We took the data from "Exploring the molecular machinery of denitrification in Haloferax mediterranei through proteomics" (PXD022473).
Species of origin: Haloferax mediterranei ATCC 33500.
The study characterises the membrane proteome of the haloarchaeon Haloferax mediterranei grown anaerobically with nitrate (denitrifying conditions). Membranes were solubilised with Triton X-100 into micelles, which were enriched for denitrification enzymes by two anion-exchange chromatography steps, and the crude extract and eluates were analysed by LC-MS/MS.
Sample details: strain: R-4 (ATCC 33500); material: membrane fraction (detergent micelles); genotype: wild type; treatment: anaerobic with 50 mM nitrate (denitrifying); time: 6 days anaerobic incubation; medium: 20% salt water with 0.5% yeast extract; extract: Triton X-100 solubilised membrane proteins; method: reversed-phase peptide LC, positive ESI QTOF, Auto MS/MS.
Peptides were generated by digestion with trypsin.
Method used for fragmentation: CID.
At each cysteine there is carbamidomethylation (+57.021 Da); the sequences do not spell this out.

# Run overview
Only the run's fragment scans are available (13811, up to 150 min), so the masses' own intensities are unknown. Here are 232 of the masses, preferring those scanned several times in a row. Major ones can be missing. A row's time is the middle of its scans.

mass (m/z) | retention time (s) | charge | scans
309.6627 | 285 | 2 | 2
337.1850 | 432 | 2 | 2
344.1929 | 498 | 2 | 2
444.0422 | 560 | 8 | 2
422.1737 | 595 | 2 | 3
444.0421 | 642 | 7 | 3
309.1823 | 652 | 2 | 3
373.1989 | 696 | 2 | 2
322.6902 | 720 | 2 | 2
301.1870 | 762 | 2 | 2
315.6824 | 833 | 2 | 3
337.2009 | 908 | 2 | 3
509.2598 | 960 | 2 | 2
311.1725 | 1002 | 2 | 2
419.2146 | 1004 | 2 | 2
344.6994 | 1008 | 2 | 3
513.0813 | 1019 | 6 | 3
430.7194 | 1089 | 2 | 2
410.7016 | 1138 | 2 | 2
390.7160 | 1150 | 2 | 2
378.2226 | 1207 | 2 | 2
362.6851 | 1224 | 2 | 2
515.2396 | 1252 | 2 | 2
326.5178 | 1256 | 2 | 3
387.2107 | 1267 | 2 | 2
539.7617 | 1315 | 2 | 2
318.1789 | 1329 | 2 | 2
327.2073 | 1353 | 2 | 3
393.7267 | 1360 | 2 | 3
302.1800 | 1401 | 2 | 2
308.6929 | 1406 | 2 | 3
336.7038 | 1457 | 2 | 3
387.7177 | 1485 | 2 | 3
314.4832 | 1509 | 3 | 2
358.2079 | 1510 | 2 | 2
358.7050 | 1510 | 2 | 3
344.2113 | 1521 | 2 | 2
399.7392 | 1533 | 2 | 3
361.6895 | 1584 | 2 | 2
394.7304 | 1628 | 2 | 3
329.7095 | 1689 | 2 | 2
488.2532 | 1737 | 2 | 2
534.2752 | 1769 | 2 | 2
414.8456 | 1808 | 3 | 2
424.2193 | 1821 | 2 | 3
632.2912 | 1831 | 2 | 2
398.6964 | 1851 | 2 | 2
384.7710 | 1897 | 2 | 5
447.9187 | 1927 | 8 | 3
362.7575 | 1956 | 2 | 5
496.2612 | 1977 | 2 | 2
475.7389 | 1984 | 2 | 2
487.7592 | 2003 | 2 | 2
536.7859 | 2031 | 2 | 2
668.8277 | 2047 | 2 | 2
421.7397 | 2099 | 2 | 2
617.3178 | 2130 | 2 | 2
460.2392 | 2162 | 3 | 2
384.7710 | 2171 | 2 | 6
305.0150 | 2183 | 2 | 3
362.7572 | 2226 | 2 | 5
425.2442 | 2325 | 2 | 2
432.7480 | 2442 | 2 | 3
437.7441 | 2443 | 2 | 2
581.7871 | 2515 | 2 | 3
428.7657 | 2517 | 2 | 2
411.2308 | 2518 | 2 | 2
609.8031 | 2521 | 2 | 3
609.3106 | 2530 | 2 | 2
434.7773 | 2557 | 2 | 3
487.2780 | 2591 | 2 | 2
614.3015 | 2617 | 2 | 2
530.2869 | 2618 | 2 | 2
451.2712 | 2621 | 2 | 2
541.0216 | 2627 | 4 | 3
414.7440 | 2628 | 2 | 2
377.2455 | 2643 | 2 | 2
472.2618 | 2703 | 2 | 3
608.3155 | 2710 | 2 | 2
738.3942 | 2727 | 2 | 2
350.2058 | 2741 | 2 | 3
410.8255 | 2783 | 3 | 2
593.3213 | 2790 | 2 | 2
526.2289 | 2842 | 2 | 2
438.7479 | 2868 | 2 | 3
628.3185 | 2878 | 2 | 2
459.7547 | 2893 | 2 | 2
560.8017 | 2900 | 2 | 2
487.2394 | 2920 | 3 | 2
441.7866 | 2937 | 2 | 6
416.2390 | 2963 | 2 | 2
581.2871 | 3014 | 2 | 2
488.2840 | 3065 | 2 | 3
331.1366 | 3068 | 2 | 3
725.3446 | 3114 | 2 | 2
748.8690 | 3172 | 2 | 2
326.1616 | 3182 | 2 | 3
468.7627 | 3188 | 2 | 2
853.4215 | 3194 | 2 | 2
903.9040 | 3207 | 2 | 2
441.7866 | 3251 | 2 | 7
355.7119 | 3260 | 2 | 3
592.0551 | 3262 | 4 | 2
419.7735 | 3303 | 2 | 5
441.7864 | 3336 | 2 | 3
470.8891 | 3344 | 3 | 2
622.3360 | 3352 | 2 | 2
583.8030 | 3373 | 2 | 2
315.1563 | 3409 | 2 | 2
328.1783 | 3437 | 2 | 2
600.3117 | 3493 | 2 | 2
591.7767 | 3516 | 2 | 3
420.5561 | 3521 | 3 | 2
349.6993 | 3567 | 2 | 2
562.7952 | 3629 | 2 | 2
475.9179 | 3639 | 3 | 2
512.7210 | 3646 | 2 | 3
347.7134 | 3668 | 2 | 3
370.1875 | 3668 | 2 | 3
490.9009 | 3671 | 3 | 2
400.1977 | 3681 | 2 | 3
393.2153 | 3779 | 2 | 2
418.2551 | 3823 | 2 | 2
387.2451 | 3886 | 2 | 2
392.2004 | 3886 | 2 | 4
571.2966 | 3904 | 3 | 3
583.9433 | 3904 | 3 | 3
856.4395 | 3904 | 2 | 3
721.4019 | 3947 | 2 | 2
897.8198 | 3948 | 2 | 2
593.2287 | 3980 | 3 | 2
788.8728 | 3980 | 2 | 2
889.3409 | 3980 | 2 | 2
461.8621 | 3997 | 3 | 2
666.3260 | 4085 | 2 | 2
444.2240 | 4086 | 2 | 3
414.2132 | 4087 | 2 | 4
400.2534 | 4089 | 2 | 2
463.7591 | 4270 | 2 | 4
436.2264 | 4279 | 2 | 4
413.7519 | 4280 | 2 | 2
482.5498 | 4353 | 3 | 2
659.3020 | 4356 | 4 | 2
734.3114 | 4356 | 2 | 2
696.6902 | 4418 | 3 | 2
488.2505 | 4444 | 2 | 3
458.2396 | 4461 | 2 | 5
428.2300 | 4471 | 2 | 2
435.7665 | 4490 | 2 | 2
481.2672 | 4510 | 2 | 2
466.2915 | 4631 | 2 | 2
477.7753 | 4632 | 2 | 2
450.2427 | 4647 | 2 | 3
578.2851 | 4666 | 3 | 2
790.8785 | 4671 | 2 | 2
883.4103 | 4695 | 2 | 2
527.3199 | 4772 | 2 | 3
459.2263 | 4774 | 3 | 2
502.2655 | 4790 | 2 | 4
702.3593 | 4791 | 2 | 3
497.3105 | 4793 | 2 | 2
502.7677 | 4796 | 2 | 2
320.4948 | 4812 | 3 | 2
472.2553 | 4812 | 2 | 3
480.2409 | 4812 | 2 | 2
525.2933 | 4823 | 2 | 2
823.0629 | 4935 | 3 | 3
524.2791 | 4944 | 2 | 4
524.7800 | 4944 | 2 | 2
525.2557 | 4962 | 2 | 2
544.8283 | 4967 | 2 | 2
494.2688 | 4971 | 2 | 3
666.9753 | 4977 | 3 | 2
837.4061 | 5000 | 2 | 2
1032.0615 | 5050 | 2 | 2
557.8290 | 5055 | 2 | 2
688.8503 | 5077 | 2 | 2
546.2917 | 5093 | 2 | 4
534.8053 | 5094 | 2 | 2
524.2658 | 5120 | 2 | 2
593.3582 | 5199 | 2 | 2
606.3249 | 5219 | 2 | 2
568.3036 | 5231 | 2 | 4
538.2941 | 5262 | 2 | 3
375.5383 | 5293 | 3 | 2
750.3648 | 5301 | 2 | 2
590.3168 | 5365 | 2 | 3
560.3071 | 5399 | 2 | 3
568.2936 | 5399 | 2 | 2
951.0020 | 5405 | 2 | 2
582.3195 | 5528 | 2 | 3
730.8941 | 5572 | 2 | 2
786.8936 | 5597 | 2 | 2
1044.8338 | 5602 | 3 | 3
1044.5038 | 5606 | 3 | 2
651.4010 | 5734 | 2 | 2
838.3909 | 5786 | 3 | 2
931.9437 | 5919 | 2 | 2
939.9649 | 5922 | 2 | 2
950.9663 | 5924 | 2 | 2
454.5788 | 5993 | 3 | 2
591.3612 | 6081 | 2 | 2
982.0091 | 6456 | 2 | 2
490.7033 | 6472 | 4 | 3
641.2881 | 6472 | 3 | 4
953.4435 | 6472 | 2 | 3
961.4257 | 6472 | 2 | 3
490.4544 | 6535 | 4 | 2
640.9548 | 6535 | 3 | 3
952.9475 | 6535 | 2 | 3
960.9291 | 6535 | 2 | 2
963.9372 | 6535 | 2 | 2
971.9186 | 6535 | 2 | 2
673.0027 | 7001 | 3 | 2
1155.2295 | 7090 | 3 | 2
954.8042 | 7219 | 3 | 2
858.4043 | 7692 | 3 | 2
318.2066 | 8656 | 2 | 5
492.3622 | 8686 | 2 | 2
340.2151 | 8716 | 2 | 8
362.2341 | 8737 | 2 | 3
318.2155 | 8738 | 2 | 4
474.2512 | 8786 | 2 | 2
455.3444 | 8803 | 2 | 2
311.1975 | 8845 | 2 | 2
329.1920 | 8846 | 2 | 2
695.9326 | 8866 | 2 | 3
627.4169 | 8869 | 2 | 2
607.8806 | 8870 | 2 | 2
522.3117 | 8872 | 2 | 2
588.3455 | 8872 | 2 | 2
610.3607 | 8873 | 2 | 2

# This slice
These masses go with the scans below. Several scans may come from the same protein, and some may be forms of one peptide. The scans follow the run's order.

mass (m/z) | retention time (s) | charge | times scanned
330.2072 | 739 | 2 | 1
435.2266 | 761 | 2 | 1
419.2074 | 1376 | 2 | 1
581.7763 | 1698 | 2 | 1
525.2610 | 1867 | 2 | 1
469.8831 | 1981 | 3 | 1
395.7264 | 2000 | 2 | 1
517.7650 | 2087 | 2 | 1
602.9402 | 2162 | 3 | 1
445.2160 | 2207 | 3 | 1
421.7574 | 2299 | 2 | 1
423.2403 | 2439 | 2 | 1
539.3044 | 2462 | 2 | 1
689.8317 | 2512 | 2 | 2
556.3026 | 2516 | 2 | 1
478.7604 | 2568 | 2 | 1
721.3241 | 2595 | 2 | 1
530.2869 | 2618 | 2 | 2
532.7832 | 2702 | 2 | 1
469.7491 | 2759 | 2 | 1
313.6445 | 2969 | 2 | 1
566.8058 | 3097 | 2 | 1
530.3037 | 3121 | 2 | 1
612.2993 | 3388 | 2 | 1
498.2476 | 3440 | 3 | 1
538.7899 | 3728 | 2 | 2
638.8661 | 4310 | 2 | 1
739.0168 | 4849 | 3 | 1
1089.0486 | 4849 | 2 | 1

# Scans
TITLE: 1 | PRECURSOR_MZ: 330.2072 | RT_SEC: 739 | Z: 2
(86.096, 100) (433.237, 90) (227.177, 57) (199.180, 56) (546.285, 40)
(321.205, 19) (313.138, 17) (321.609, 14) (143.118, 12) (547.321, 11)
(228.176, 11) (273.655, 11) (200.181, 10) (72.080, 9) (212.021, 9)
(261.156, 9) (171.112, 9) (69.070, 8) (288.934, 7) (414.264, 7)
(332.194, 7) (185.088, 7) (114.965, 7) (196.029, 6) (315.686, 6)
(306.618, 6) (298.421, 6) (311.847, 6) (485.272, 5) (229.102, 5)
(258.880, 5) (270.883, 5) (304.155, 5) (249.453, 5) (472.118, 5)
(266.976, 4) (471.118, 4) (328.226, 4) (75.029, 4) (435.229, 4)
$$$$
Interpreted peaks: 86.096 [immonium L/I], 199.180 [a2+], 227.177 [b2+], 261.156 [y3+], 321.205 [parent-H2O++], 328.226 [b3+], 332.194 [y4+], 433.237 [y5+]
Proposed peptides:
1) ILTAGGK (toss-up, 55%)

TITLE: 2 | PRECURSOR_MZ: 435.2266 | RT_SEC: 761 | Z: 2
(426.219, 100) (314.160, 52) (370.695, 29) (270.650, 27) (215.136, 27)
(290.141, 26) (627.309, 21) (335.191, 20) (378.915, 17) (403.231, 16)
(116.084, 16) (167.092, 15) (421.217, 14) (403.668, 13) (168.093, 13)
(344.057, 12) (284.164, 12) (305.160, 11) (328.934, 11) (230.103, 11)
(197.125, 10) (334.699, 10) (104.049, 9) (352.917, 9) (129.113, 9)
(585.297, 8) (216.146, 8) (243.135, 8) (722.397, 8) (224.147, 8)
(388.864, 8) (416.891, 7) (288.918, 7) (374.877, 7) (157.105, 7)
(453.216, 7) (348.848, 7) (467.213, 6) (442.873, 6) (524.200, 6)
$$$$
Interpreted peaks: 129.113 [immonium R], 215.136 [a2+], 243.135 [b2+], 270.650 [y4++], 290.141 [y2+], 305.160 [y5-H2O++], 314.160 [y5++], 403.231 [y3+], 426.219 [parent-H2O++], 627.309 [y5+], 722.397 [y6-H2O+]
Proposed peptides:
1) ELSHIDR (long shot, 35%)

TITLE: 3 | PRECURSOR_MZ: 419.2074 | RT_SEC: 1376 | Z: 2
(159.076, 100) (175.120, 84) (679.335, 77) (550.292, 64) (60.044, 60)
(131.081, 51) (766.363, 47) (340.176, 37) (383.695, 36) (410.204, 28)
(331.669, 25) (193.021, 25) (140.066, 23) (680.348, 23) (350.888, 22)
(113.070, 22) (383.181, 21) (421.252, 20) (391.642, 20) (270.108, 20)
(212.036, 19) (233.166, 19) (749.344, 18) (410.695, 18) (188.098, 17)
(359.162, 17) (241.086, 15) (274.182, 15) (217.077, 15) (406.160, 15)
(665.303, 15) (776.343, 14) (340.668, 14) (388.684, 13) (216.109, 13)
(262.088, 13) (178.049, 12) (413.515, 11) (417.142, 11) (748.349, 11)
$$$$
Interpreted peaks: 60.044 [immonium S], 131.081 [a2+], 159.076 [b2+], 175.120 [y1+], 270.108 [b3-H2O+], 274.182 [y2+], 340.176 [y5++], 383.695 [y6++], 406.160 [int. EEF], 410.204 [parent-H2O++], 410.695 [parent-NH3++], 421.252 [y3+], 550.292 [y4+], 679.335 [y5+], 748.349 [y6-H2O+], 749.344 [y6-NH3+], 766.363 [y6+]
Proposed peptides:
1) ASEEFVR (near certain, 99%)

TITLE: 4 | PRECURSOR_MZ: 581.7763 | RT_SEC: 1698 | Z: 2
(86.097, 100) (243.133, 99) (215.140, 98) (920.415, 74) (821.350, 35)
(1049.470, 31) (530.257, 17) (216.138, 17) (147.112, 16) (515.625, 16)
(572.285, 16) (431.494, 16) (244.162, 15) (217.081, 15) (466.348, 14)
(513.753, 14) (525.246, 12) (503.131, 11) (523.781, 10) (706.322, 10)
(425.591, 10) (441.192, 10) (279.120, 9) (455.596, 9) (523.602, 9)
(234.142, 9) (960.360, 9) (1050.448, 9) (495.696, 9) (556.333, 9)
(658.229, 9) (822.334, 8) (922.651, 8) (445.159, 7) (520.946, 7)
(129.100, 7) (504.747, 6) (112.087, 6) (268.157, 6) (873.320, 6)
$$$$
Interpreted peaks: 86.097 [immonium L/I], 129.100 [y1-H2O+], 147.112 [y1+], 215.140 [a2+], 217.081 [int. ES], 243.133 [b2+], 706.322 [y6+], 821.350 [y7+], 920.415 [y8+], 1049.470 [y9+]
Proposed peptides:
1) IEVDDEESVK (near certain, 99%)

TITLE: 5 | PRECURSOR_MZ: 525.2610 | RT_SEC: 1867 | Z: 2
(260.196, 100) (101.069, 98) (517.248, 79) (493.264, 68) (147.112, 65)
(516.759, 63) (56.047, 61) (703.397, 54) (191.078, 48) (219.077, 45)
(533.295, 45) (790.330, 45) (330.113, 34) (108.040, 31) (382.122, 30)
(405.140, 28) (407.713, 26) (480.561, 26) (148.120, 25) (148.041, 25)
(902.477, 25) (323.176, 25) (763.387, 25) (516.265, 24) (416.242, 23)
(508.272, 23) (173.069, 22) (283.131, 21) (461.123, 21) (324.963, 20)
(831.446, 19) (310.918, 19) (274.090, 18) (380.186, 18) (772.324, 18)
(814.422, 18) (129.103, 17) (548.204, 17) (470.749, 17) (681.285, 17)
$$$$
Interpreted peaks: 129.103 [y1-H2O+], 147.112 [y1+], 219.077 [b2+], 260.196 [y2+], 330.113 [b3-NH3+], 407.713 [y8-NH3++], 493.264 [parent-CH4SO++], 516.265 [parent-H2O++], 516.759 [parent-NH3++], 517.248 [b5+], 533.295 [y5+], 703.397 [y7+], 772.324 [b8-H2O+], 790.330 [b8+], 814.422 [y8-NH3+], 831.446 [y8+], 902.477 [y9+]
Proposed peptides:
1) M[+15.9949]AQGLSADIK (very likely, 90%)

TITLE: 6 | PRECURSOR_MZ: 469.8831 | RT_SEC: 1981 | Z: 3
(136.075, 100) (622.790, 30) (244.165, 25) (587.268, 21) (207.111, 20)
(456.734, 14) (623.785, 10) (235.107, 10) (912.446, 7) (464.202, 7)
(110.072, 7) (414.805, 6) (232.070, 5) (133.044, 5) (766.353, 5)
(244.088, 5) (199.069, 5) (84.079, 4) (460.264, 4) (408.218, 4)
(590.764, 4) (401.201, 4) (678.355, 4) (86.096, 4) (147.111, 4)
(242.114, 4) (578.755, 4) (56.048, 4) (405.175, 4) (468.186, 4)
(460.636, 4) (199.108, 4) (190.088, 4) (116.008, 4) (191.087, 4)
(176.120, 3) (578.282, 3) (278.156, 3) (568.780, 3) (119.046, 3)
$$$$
Interpreted peaks: 86.096 [immonium L/I], 110.072 [immonium H], 133.044 [immonium C(cam)], 136.075 [immonium Y], 147.111 [y1+], 199.108 [int. TP], 207.111 [a2+], 235.107 [b2+], 278.156 [y2+], 401.201 [int. ETLG], 456.734 [y8++], 464.202 [parent-NH3+++], 578.755 [y10-NH3++], 587.268 [y10++], 622.790 [y11++], 678.355 [y6+], 912.446 [y8+]
Proposed peptides:
1) YACTPHETLGMK (near certain, 99%)

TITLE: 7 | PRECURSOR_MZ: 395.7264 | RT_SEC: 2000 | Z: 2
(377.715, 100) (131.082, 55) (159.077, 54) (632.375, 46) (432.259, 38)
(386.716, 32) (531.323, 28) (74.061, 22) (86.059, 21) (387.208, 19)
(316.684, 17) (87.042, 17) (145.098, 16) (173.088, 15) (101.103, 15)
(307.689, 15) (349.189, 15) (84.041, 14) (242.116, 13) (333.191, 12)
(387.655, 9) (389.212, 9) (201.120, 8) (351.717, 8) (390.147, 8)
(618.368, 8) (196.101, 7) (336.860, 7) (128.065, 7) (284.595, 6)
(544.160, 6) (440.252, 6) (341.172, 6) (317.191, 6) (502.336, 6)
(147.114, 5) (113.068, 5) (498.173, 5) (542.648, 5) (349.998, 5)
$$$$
Interpreted peaks: 74.061 [immonium T], 131.082 [a2+], 147.114 [y1+], 159.077 [b2+], 242.116 [b3-H2O+], 307.689 [y5-H2O++], 333.191 [y2+], 386.716 [parent-H2O++], 387.208 [parent-NH3++], 432.259 [y3+], 440.252 [b5-H2O+], 531.323 [y4+], 632.375 [y5+]
Proposed peptides:
1) GTTVVWK (near certain, 98%)

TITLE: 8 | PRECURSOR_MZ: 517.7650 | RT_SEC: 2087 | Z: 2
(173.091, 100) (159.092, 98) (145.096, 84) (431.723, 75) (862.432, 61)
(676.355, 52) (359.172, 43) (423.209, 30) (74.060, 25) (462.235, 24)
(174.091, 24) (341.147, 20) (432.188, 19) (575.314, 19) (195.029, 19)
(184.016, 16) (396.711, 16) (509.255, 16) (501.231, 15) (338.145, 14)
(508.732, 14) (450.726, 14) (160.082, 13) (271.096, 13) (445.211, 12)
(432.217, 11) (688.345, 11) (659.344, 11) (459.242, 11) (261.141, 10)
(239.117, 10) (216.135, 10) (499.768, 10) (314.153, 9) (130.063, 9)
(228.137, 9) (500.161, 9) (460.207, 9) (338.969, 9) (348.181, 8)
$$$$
Interpreted peaks: 74.060 [a1+], 145.096 [a2+], 159.092 [immonium W], 173.091 [b2+], 216.135 [y2-H2O+], 348.181 [y3+], 359.172 [b3+], 423.209 [y7-NH3++], 431.723 [y7++], 445.211 [y4-NH3+], 462.235 [y4+], 509.255 [parent-NH3++], 575.314 [y5+], 659.344 [y6-NH3+], 676.355 [y6+], 862.432 [y7+]
Proposed peptides:
1) TAWTLNNSK (near certain, 99%)

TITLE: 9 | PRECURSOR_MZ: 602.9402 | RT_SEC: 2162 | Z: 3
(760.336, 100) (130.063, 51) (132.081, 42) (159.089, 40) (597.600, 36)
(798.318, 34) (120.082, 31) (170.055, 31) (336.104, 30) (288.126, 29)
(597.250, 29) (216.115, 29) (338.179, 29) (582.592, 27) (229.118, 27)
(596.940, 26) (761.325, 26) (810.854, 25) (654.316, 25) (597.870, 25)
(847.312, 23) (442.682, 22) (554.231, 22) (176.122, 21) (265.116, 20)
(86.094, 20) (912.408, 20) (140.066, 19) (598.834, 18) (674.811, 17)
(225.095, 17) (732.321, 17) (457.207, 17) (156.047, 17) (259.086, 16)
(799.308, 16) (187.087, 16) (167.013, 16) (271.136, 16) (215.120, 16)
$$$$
Interpreted peaks: 120.082 [immonium F], 159.089 [immonium W], 596.940 [parent-H2O+++], 654.316 [y6+], 674.811 [y14++], 760.336 [y16++], 810.854 [y17++]
Proposed peptides:
1) WTGNGGSHN[+0.9840]VAATDGSFK (long shot, 35%)
2) WTGN[+0.9840]GGSHNVAATDGSFK (long shot, 15%)
These differ only in where the modification sits.

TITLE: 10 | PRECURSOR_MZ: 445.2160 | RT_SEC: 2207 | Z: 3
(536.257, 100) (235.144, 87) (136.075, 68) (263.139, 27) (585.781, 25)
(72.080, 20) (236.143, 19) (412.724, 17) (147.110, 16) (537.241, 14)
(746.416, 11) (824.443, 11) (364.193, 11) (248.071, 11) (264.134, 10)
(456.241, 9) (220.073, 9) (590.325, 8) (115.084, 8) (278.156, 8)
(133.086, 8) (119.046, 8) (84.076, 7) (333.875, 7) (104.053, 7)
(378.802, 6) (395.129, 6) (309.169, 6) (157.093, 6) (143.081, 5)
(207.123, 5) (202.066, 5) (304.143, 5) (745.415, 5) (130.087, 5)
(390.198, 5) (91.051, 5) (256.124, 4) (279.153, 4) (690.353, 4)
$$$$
Interpreted peaks: 72.080 [immonium V], 104.053 [immonium M], 130.087 [y1-NH3+], 136.075 [immonium Y], 143.081 [int. AA], 147.110 [y1+], 220.073 [int. CS-CO], 235.144 [a2+], 248.071 [int. CS], 263.139 [b2+], 278.156 [y2+], 364.193 [y7++], 412.724 [y8++], 456.241 [y9++], 536.257 [y10++], 585.781 [y11++], 590.325 [y6+], 824.443 [y8+]
Proposed peptides:
1) YVCSPHAALGMK (near certain, 99%)

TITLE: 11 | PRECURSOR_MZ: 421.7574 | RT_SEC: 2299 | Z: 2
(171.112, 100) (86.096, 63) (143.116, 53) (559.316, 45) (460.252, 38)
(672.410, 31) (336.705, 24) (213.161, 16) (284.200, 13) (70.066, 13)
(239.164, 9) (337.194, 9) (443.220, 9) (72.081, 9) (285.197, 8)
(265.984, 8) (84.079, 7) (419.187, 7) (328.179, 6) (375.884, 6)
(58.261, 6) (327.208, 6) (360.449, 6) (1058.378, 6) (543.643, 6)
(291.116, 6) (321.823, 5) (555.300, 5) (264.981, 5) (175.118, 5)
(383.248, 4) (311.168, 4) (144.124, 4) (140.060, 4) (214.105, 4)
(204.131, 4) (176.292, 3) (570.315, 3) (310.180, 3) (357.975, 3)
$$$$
Interpreted peaks: 72.081 [immonium V], 86.096 [immonium L/I], 143.116 [a2+], 171.112 [b2+], 175.118 [y1+], 213.161 [int. VI], 284.200 [b3+], 336.705 [y6++], 443.220 [y4-NH3+], 460.252 [y4+], 559.316 [y5+], 672.410 [y6+]
Proposed peptides:
1) AVIVDAVR (very likely, 95%)

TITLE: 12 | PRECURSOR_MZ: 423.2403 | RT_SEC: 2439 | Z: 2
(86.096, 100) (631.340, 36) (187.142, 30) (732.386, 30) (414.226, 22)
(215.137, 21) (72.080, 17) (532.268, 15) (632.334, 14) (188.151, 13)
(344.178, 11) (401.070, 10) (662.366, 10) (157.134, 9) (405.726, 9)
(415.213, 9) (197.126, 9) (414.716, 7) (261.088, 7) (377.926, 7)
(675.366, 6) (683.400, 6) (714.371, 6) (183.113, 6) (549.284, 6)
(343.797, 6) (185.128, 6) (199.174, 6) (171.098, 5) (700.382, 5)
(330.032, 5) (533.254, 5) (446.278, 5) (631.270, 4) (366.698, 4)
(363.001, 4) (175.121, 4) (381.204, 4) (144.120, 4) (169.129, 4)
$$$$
Interpreted peaks: 72.080 [immonium V], 86.096 [immonium L/I], 175.121 [y1+], 187.142 [a2+], 197.126 [b2-H2O+], 215.137 [b2+], 366.698 [y6++], 414.226 [parent-H2O++], 532.268 [y4+], 631.340 [y5+], 714.371 [y6-H2O+], 732.386 [y6+]
Proposed peptides:
1) ITVDELR (toss-up, 55%)
2) LTVERLD (long shot, 35%)
More than one sequence is compatible with the scan.

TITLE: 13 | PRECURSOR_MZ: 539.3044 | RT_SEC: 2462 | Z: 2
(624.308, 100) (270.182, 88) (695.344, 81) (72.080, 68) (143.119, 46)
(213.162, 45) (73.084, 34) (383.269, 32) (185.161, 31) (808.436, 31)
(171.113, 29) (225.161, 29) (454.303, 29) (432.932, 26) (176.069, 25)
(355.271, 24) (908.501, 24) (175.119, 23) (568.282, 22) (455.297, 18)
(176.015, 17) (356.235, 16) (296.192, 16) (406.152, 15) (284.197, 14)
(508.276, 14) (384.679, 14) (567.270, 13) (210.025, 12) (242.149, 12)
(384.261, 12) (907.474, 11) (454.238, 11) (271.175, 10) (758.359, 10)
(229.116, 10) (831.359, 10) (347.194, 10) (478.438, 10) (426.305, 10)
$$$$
Interpreted peaks: 72.080 [immonium V], 143.119 [a2+], 171.113 [b2+], 175.119 [y1+], 213.162 [int. VL], 242.149 [int. LAG], 270.182 [b3+], 284.197 [int. VLA], 355.271 [a4+], 383.269 [b4+], 426.305 [a5+], 454.303 [b5+], 624.308 [y6+], 695.344 [y7+], 808.436 [y8+]
Proposed peptides:
1) AVVLAGGYATR (near certain, 99%)

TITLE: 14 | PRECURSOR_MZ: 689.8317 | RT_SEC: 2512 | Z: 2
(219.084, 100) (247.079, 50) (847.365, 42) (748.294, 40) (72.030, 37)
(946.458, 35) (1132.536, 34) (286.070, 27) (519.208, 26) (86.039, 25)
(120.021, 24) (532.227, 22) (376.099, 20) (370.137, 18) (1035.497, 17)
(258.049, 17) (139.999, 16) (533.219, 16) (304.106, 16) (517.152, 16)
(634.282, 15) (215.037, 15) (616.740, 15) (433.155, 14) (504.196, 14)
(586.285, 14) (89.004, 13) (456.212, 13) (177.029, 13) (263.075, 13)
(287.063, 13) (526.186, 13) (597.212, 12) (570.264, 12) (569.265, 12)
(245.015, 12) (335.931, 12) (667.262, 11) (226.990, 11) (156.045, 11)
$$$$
Interpreted peaks: 634.282 [y6+], 946.458 [y9+], 1132.536 [y11+]
Proposed peptides:
1) VFGEVVNDAGSER (very likely, 90%)

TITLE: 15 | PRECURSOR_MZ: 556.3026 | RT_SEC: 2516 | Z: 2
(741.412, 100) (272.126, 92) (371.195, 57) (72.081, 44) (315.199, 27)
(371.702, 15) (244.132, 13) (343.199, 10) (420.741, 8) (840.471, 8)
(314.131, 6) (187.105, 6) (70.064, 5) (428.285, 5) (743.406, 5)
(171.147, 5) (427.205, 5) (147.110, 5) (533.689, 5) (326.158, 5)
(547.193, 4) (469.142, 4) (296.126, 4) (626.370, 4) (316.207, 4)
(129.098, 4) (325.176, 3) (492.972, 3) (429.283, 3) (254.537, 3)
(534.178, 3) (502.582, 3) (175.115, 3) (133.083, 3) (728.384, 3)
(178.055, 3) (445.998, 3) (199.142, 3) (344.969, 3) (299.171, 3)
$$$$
Interpreted peaks: 70.064 [immonium P], 72.081 [immonium V], 171.147 [int. VV-CO], 199.142 [int. VV], 244.132 [a3+], 272.126 [b3+], 296.126 [int. PSE-H2O], 314.131 [int. PSE], 315.199 [y3+], 343.199 [a4+], 371.195 [b4+], 420.741 [y8++], 428.285 [y4+], 741.412 [y7+], 840.471 [y8+]
Proposed peptides:
1) GDVVPSEIPAK (very likely, 90%)

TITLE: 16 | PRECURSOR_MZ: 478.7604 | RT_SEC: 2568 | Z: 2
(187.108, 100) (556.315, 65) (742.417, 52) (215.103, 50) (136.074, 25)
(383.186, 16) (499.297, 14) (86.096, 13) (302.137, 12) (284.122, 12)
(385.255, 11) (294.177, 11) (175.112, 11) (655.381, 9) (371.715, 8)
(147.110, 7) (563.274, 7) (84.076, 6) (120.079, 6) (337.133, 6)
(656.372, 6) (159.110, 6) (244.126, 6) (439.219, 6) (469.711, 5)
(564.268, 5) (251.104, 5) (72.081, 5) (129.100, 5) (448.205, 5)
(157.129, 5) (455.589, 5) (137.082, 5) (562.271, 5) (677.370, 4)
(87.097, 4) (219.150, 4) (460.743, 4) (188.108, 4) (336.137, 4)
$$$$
Interpreted peaks: 72.081 [immonium V], 86.096 [immonium L/I], 187.108 [a2+], 215.103 [b2+], 244.126 [int. SVG], 284.122 [b3-H2O+], 302.137 [b3+], 371.715 [y7++], 383.186 [b4-H2O+], 385.255 [y3+], 499.297 [y4+], 556.315 [y5+], 655.381 [y6+], 742.417 [y7+]
Proposed peptides:
1) DVSVGNPLR (near certain, 99%)

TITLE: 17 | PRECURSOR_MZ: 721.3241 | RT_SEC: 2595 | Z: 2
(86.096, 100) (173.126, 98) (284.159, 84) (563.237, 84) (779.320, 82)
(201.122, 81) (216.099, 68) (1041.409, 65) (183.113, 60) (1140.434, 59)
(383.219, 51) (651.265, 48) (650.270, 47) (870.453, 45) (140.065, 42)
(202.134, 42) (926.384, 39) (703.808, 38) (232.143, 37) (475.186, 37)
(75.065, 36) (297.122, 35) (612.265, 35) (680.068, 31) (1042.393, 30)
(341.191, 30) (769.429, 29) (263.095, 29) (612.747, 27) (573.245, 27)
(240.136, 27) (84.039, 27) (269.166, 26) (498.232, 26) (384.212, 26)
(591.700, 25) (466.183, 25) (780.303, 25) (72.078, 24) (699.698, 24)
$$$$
Interpreted peaks: 72.078 [immonium V], 86.096 [immonium L/I], 173.126 [a2+], 183.113 [b2-H2O+], 201.122 [b2+], 232.143 [y2+], 284.159 [b3-H2O+], 563.237 [y5+], 612.265 [y11-H2O++], 612.747 [y11-NH3++], 650.270 [y6+], 779.320 [y7+], 926.384 [y8+], 1041.409 [y9+]
Proposed peptides:
1) ISTVDFESTDDGR (near certain, 99%)

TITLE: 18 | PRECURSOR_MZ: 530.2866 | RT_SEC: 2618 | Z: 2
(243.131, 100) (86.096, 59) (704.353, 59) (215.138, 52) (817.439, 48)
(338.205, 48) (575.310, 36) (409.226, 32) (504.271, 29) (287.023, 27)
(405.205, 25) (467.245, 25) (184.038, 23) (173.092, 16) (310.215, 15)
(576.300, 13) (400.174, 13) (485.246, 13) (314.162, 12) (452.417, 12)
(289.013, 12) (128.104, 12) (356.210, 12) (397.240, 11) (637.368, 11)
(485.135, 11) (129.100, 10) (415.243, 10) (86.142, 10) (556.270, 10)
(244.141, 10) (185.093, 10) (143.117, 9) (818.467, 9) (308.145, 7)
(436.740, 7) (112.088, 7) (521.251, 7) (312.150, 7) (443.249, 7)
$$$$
Interpreted peaks: 86.096 [immonium L/I], 215.138 [a2+], 243.131 [b2+], 338.205 [b3-H2O+], 356.210 [b3+], 405.205 [y3+], 409.226 [y7++], 467.245 [b4-H2O+], 504.271 [y4+], 575.310 [y5+], 704.353 [y6+], 817.439 [y7+]
Proposed peptides:
1) EIIEAVTER (near certain, 99%)

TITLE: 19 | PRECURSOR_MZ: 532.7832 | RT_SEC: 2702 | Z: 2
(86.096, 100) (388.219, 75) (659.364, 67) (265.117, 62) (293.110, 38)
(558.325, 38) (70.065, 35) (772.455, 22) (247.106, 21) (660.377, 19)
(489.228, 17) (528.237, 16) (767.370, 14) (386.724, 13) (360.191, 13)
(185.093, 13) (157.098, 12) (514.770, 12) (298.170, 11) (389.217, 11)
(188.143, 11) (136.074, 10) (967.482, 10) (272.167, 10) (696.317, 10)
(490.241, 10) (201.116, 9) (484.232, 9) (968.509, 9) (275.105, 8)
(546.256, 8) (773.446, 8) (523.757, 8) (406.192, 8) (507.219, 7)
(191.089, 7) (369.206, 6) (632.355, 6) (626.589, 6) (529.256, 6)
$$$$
Interpreted peaks: 70.065 [immonium P], 86.096 [immonium L/I], 136.074 [immonium Y], 265.117 [a2+], 275.105 [b2-H2O+], 293.110 [b2+], 386.724 [y8++], 388.219 [y4+], 406.192 [b3+], 489.228 [b4-H2O+], 546.256 [b5-H2O+], 558.325 [y6+], 659.364 [y7+], 772.455 [y8+]
Proposed peptides:
1) EYITGIPGSK (very likely, 90%)

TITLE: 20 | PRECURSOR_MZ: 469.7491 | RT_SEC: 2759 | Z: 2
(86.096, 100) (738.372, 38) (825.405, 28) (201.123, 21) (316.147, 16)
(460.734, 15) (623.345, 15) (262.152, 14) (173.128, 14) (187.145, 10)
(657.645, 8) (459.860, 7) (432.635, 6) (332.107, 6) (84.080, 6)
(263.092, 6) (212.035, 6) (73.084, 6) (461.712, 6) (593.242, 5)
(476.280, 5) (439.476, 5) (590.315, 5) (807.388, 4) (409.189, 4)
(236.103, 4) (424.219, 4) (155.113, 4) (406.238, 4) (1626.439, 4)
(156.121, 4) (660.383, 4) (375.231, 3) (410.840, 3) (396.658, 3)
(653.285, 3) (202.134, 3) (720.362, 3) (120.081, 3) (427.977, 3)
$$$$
Interpreted peaks: 86.096 [immonium L/I], 120.081 [immonium F], 173.128 [a2+], 201.123 [b2+], 262.152 [y2+], 316.147 [b3+], 375.231 [y3+], 476.280 [y4+], 623.345 [y5+], 720.362 [y6-H2O+], 738.372 [y6+], 807.388 [y7-H2O+], 825.405 [y7+]
Proposed peptides:
1) LSDFTLSR (near certain, 99%)

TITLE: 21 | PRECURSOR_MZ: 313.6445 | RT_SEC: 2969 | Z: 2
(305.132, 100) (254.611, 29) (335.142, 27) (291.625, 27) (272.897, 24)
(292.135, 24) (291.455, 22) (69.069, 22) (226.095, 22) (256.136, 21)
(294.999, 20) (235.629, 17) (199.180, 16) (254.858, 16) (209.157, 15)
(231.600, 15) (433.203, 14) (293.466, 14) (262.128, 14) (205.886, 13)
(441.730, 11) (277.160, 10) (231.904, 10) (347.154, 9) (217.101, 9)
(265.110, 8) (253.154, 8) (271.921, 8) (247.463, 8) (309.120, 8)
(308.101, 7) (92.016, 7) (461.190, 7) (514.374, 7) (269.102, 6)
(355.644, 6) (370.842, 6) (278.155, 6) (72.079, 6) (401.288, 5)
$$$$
Interpreted peaks: none
Proposed peptides: no peptide assigned

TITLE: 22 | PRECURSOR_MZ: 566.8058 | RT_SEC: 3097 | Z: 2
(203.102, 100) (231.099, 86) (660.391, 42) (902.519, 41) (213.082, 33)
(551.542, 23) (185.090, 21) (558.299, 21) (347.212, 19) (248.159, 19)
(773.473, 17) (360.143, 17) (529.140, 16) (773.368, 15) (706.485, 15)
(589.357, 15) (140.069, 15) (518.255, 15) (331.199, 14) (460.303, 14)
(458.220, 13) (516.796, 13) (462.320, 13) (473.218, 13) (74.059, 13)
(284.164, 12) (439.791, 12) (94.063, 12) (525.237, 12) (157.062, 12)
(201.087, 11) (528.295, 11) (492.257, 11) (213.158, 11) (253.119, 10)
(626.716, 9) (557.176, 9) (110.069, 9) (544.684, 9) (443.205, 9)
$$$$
Interpreted peaks: 74.059 [a1+], 201.087 [int. AE], 203.102 [a2+], 213.158 [int. IV], 231.099 [b2+], 248.159 [y2+], 360.143 [b3+], 473.218 [b4+], 558.299 [parent-NH3++], 589.357 [y5+], 660.391 [y6+], 773.473 [y7+], 902.519 [y8+]
Proposed peptides:
1) TEELAEIVTK (near certain, 99%)

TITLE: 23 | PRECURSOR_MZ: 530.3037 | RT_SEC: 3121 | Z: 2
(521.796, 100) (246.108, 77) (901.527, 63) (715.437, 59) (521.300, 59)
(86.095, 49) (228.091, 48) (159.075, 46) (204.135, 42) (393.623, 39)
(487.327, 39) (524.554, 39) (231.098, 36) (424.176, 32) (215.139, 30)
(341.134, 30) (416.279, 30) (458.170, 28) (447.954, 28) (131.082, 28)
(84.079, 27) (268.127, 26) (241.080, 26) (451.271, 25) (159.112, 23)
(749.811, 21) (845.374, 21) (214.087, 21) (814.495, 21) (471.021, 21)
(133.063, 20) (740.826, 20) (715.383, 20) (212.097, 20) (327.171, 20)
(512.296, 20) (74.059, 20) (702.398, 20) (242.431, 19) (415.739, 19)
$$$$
Interpreted peaks: 74.059 [a1+], 86.095 [immonium L/I], 131.082 [a2+], 159.075 [b2+], 204.135 [y2+], 246.108 [b3+], 327.171 [b4-H2O+], 416.279 [y4+], 451.271 [y9++], 487.327 [y5+], 521.300 [parent-H2O++], 521.796 [parent-NH3++], 715.437 [y7+], 814.495 [y8+], 901.527 [y9+]
Proposed peptides:
1) TGSVDIALVGK (near certain, 99%)

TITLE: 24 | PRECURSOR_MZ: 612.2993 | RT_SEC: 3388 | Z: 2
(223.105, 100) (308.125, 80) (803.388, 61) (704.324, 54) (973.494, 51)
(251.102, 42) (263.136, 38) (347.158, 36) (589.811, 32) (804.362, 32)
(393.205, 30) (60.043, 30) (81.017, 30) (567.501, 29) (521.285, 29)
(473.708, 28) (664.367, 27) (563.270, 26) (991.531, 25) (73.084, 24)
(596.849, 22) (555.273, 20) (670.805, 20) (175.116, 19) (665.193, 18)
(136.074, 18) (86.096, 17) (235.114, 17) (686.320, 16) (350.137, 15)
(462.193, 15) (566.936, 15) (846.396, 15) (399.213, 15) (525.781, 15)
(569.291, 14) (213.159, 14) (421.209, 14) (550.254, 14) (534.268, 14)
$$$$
Interpreted peaks: 86.096 [immonium L/I], 136.074 [immonium Y], 175.116 [y1+], 213.159 [int. LV], 223.105 [a2+], 251.102 [b2+], 308.125 [b3+], 421.209 [b4+], 462.193 [y4+], 686.320 [y6-H2O+], 704.324 [y6+], 803.388 [y7+], 973.494 [y9+]
Proposed peptides:
1) SYGLVELDGDR (near certain, 99%)

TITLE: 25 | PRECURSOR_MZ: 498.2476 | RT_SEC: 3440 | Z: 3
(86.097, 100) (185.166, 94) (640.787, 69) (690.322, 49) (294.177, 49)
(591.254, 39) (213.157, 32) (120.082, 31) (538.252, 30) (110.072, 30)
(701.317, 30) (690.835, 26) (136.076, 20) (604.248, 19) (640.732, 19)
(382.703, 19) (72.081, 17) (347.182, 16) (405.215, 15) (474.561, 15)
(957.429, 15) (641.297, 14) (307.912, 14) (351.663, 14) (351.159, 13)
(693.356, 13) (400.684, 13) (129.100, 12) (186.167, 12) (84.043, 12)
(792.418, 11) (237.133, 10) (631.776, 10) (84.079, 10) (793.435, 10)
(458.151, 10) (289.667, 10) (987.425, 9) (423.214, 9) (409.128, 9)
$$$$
Interpreted peaks: 72.081 [immonium V], 84.043 [immonium E-H2O], 84.079 [immonium K-NH3], 86.097 [immonium L/I], 110.072 [immonium H], 120.082 [immonium F], 129.100 [y1-H2O+], 136.076 [immonium Y], 185.166 [a2+], 213.157 [b2+], 237.133 [int. VH], 289.667 [b5++], 294.177 [y2+], 347.182 [b6++], 351.159 [y5++], 405.215 [y3-H2O+], 423.214 [y3+], 538.252 [y4+], 591.254 [y9++], 631.776 [y10-H2O++], 640.787 [y10++], 690.322 [y11++], 693.356 [b6+], 701.317 [y5+], 792.418 [b7+]
Proposed peptides:
1) LVVHEDVYDEFK (near certain, 99%)

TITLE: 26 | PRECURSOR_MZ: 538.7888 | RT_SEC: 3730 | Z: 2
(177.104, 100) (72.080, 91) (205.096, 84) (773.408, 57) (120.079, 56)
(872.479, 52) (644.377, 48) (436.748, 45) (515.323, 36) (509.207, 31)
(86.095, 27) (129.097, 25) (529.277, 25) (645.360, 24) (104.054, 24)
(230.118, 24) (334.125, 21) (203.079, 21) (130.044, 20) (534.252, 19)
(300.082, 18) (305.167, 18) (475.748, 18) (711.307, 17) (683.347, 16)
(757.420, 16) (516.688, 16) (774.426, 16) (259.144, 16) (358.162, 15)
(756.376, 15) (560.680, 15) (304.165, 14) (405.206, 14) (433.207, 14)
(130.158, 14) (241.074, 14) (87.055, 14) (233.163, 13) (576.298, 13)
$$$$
Interpreted peaks: 72.080 [immonium V], 86.095 [immonium L/I], 87.055 [immonium N], 120.079 [immonium F], 177.104 [a2+], 205.096 [b2+], 304.165 [b3+], 433.207 [b4+], 436.748 [y7++], 515.323 [y4+], 644.377 [y5+], 756.376 [y6-NH3+], 773.408 [y6+], 872.479 [y7+]
Proposed peptides:
1) GFVEEINLR (near certain, 98%)

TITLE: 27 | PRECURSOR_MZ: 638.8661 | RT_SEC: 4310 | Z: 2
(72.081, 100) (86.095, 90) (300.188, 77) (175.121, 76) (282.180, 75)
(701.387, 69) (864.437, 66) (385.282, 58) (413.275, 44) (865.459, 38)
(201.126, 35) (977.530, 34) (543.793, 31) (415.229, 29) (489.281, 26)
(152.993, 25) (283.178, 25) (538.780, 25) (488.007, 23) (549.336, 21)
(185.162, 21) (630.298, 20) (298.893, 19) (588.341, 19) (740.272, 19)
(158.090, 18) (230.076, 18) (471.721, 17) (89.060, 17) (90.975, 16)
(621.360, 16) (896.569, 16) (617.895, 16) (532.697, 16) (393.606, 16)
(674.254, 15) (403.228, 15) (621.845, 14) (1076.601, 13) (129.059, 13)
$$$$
Interpreted peaks: 72.081 [immonium V], 86.095 [immonium L/I], 158.090 [y1-NH3+], 175.121 [y1+], 201.126 [b2+], 282.180 [b3-H2O+], 300.188 [b3+], 385.282 [a4+], 413.275 [b4+], 489.281 [y8++], 701.387 [y6+], 864.437 [y7+], 977.530 [y8+], 1076.601 [y9+]
Proposed peptides:
1) ISVLYNVEAIR (near certain, 99%)

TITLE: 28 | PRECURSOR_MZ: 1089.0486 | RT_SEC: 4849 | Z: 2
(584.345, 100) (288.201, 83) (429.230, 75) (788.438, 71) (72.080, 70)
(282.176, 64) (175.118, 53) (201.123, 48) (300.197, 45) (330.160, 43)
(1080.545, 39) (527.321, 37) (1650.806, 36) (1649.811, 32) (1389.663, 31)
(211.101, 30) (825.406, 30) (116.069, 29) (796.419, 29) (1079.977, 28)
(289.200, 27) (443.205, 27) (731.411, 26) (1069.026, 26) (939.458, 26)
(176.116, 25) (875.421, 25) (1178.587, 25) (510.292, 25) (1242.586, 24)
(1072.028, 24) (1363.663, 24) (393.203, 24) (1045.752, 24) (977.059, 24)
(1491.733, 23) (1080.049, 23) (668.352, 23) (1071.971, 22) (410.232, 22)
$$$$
Interpreted peaks: 72.080 [immonium V], 175.118 [y1+], 201.123 [b2+], 282.176 [b3-H2O+], 288.201 [y2+], 300.197 [b3+], 429.230 [b4+], 510.292 [b5-H2O+], 527.321 [y5+], 584.345 [y6+], 668.352 [b7-H2O+], 731.411 [y7+], 788.438 [y8+], 796.419 [b8-H2O+], 825.406 [y17++], 939.458 [y19++], 1080.049 [parent-H2O++], 1080.545 [parent-NH3++], 1178.587 [y12+], 1242.586 [b13+], 1363.663 [y14+], 1389.663 [b14+], 1491.733 [y15+], 1649.811 [y17+], 1650.806 [b17+]
Proposed peptides:
1) VTVEVGTQANDGAFGFGPAAIR (near certain, 99%)

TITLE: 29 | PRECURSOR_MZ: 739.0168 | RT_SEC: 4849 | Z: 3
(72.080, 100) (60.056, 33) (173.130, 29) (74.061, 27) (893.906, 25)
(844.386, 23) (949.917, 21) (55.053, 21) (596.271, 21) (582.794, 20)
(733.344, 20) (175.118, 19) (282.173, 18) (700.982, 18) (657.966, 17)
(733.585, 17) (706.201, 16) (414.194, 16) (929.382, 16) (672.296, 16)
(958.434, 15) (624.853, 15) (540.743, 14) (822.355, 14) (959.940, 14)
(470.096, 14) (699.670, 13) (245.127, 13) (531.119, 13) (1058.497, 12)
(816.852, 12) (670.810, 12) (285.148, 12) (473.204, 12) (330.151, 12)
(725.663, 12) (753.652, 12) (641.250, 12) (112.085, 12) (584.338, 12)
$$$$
Interpreted peaks: none
Proposed peptides: not identified

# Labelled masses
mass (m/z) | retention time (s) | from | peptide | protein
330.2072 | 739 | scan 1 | ILTAGGK (uncertain) | citB, if the peptide is right
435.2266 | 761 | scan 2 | ELSHIDR (only a guess) | putA, if the peptide is right
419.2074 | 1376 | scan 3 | ASEEFVR | dppB
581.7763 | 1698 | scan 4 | IEVDDEESVK | Transcriptional initiation protein Tat (I3R552)
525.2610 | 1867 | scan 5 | M[+15.9949]AQGLSADIK | putA
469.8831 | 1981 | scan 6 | YACTPHETLGMK | hcp5
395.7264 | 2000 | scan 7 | GTTVVWK | hcp5
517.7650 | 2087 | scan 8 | TAWTLNNSK | putA
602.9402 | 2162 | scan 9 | WTGNGGSHN[+0.9840]VAATDGSFK (only a guess) | hcp5, if the peptide is right
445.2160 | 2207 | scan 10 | YVCSPHAALGMK | hcp5
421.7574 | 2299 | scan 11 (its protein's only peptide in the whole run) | AVIVDAVR | aca1 (rests on one peptide)
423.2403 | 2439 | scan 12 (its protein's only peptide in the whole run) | ITVDELR (uncertain) | lysC, if the peptide is right (rests on one peptide)
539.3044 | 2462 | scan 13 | AVVLAGGYATR | graD
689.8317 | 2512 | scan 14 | VFGEVVNDAGSER | Transcriptional initiation protein Tat (I3R552)
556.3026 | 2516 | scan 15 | GDVVPSEIPAK | putA
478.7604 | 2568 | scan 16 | DVSVGNPLR | putA
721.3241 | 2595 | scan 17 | ISTVDFESTDDGR | Transcriptional initiation protein Tat (I3R552)
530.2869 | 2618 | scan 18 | EIIEAVTER | putA
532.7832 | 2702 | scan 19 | EYITGIPGSK | rplP
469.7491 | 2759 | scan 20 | LSDFTLSR | citB
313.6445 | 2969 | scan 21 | unlabelled | -
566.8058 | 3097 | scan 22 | TEELAEIVTK | putA
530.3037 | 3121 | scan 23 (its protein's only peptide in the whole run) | TGSVDIALVGK | pyrG (rests on one peptide)
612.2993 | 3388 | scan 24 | SYGLVELDGDR | graD
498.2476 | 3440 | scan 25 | LVVHEDVYDEFK | putA
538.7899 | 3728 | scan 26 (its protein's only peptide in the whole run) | GFVEEINLR | mscS (rests on one peptide)
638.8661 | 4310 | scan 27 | ISVLYNVEAIR | dppB
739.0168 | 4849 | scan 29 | unlabelled | -
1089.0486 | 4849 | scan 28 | VTVEVGTQANDGAFGFGPAAIR | hcp5

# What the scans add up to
- Scans 3 and 27: 2 peptides of ABC transporter permease (dppB, I3R271). These scans cover residues 45-51 and 172-182 of its 339 residues.
- Scans 4, 14 and 17: 3 peptides of Transcriptional initiation protein Tat (HFX_1656, I3R552). These scans cover residues 50-62, 65-77 and 85-94 of its 130 residues.
- Scans 5, 8, 15, 16, 18, 22 and 25: 7 peptides of Aldehyde dehydrogenase (putA, I3R3V2). These scans cover residues 82-91, 123-133, 290-301, 310-318, 473-490 and 494-503 of its 507 residues. Scan 2 may belong here too.
- Scans 6, 7, 10 and 28: 4 peptides of Halocyanin (hcp5, I3R6L9). These scans cover residues 140-151, 214-235, 239-245 and 286-297 of its 366 residues. Scan 9 may belong here too.
- Scans 13 and 24: 2 peptides of Glucose-1-phosphate thymidylyltransferase (graD, I3R3I7). These scans cover residues 3-13 and 148-158 of its 322 residues.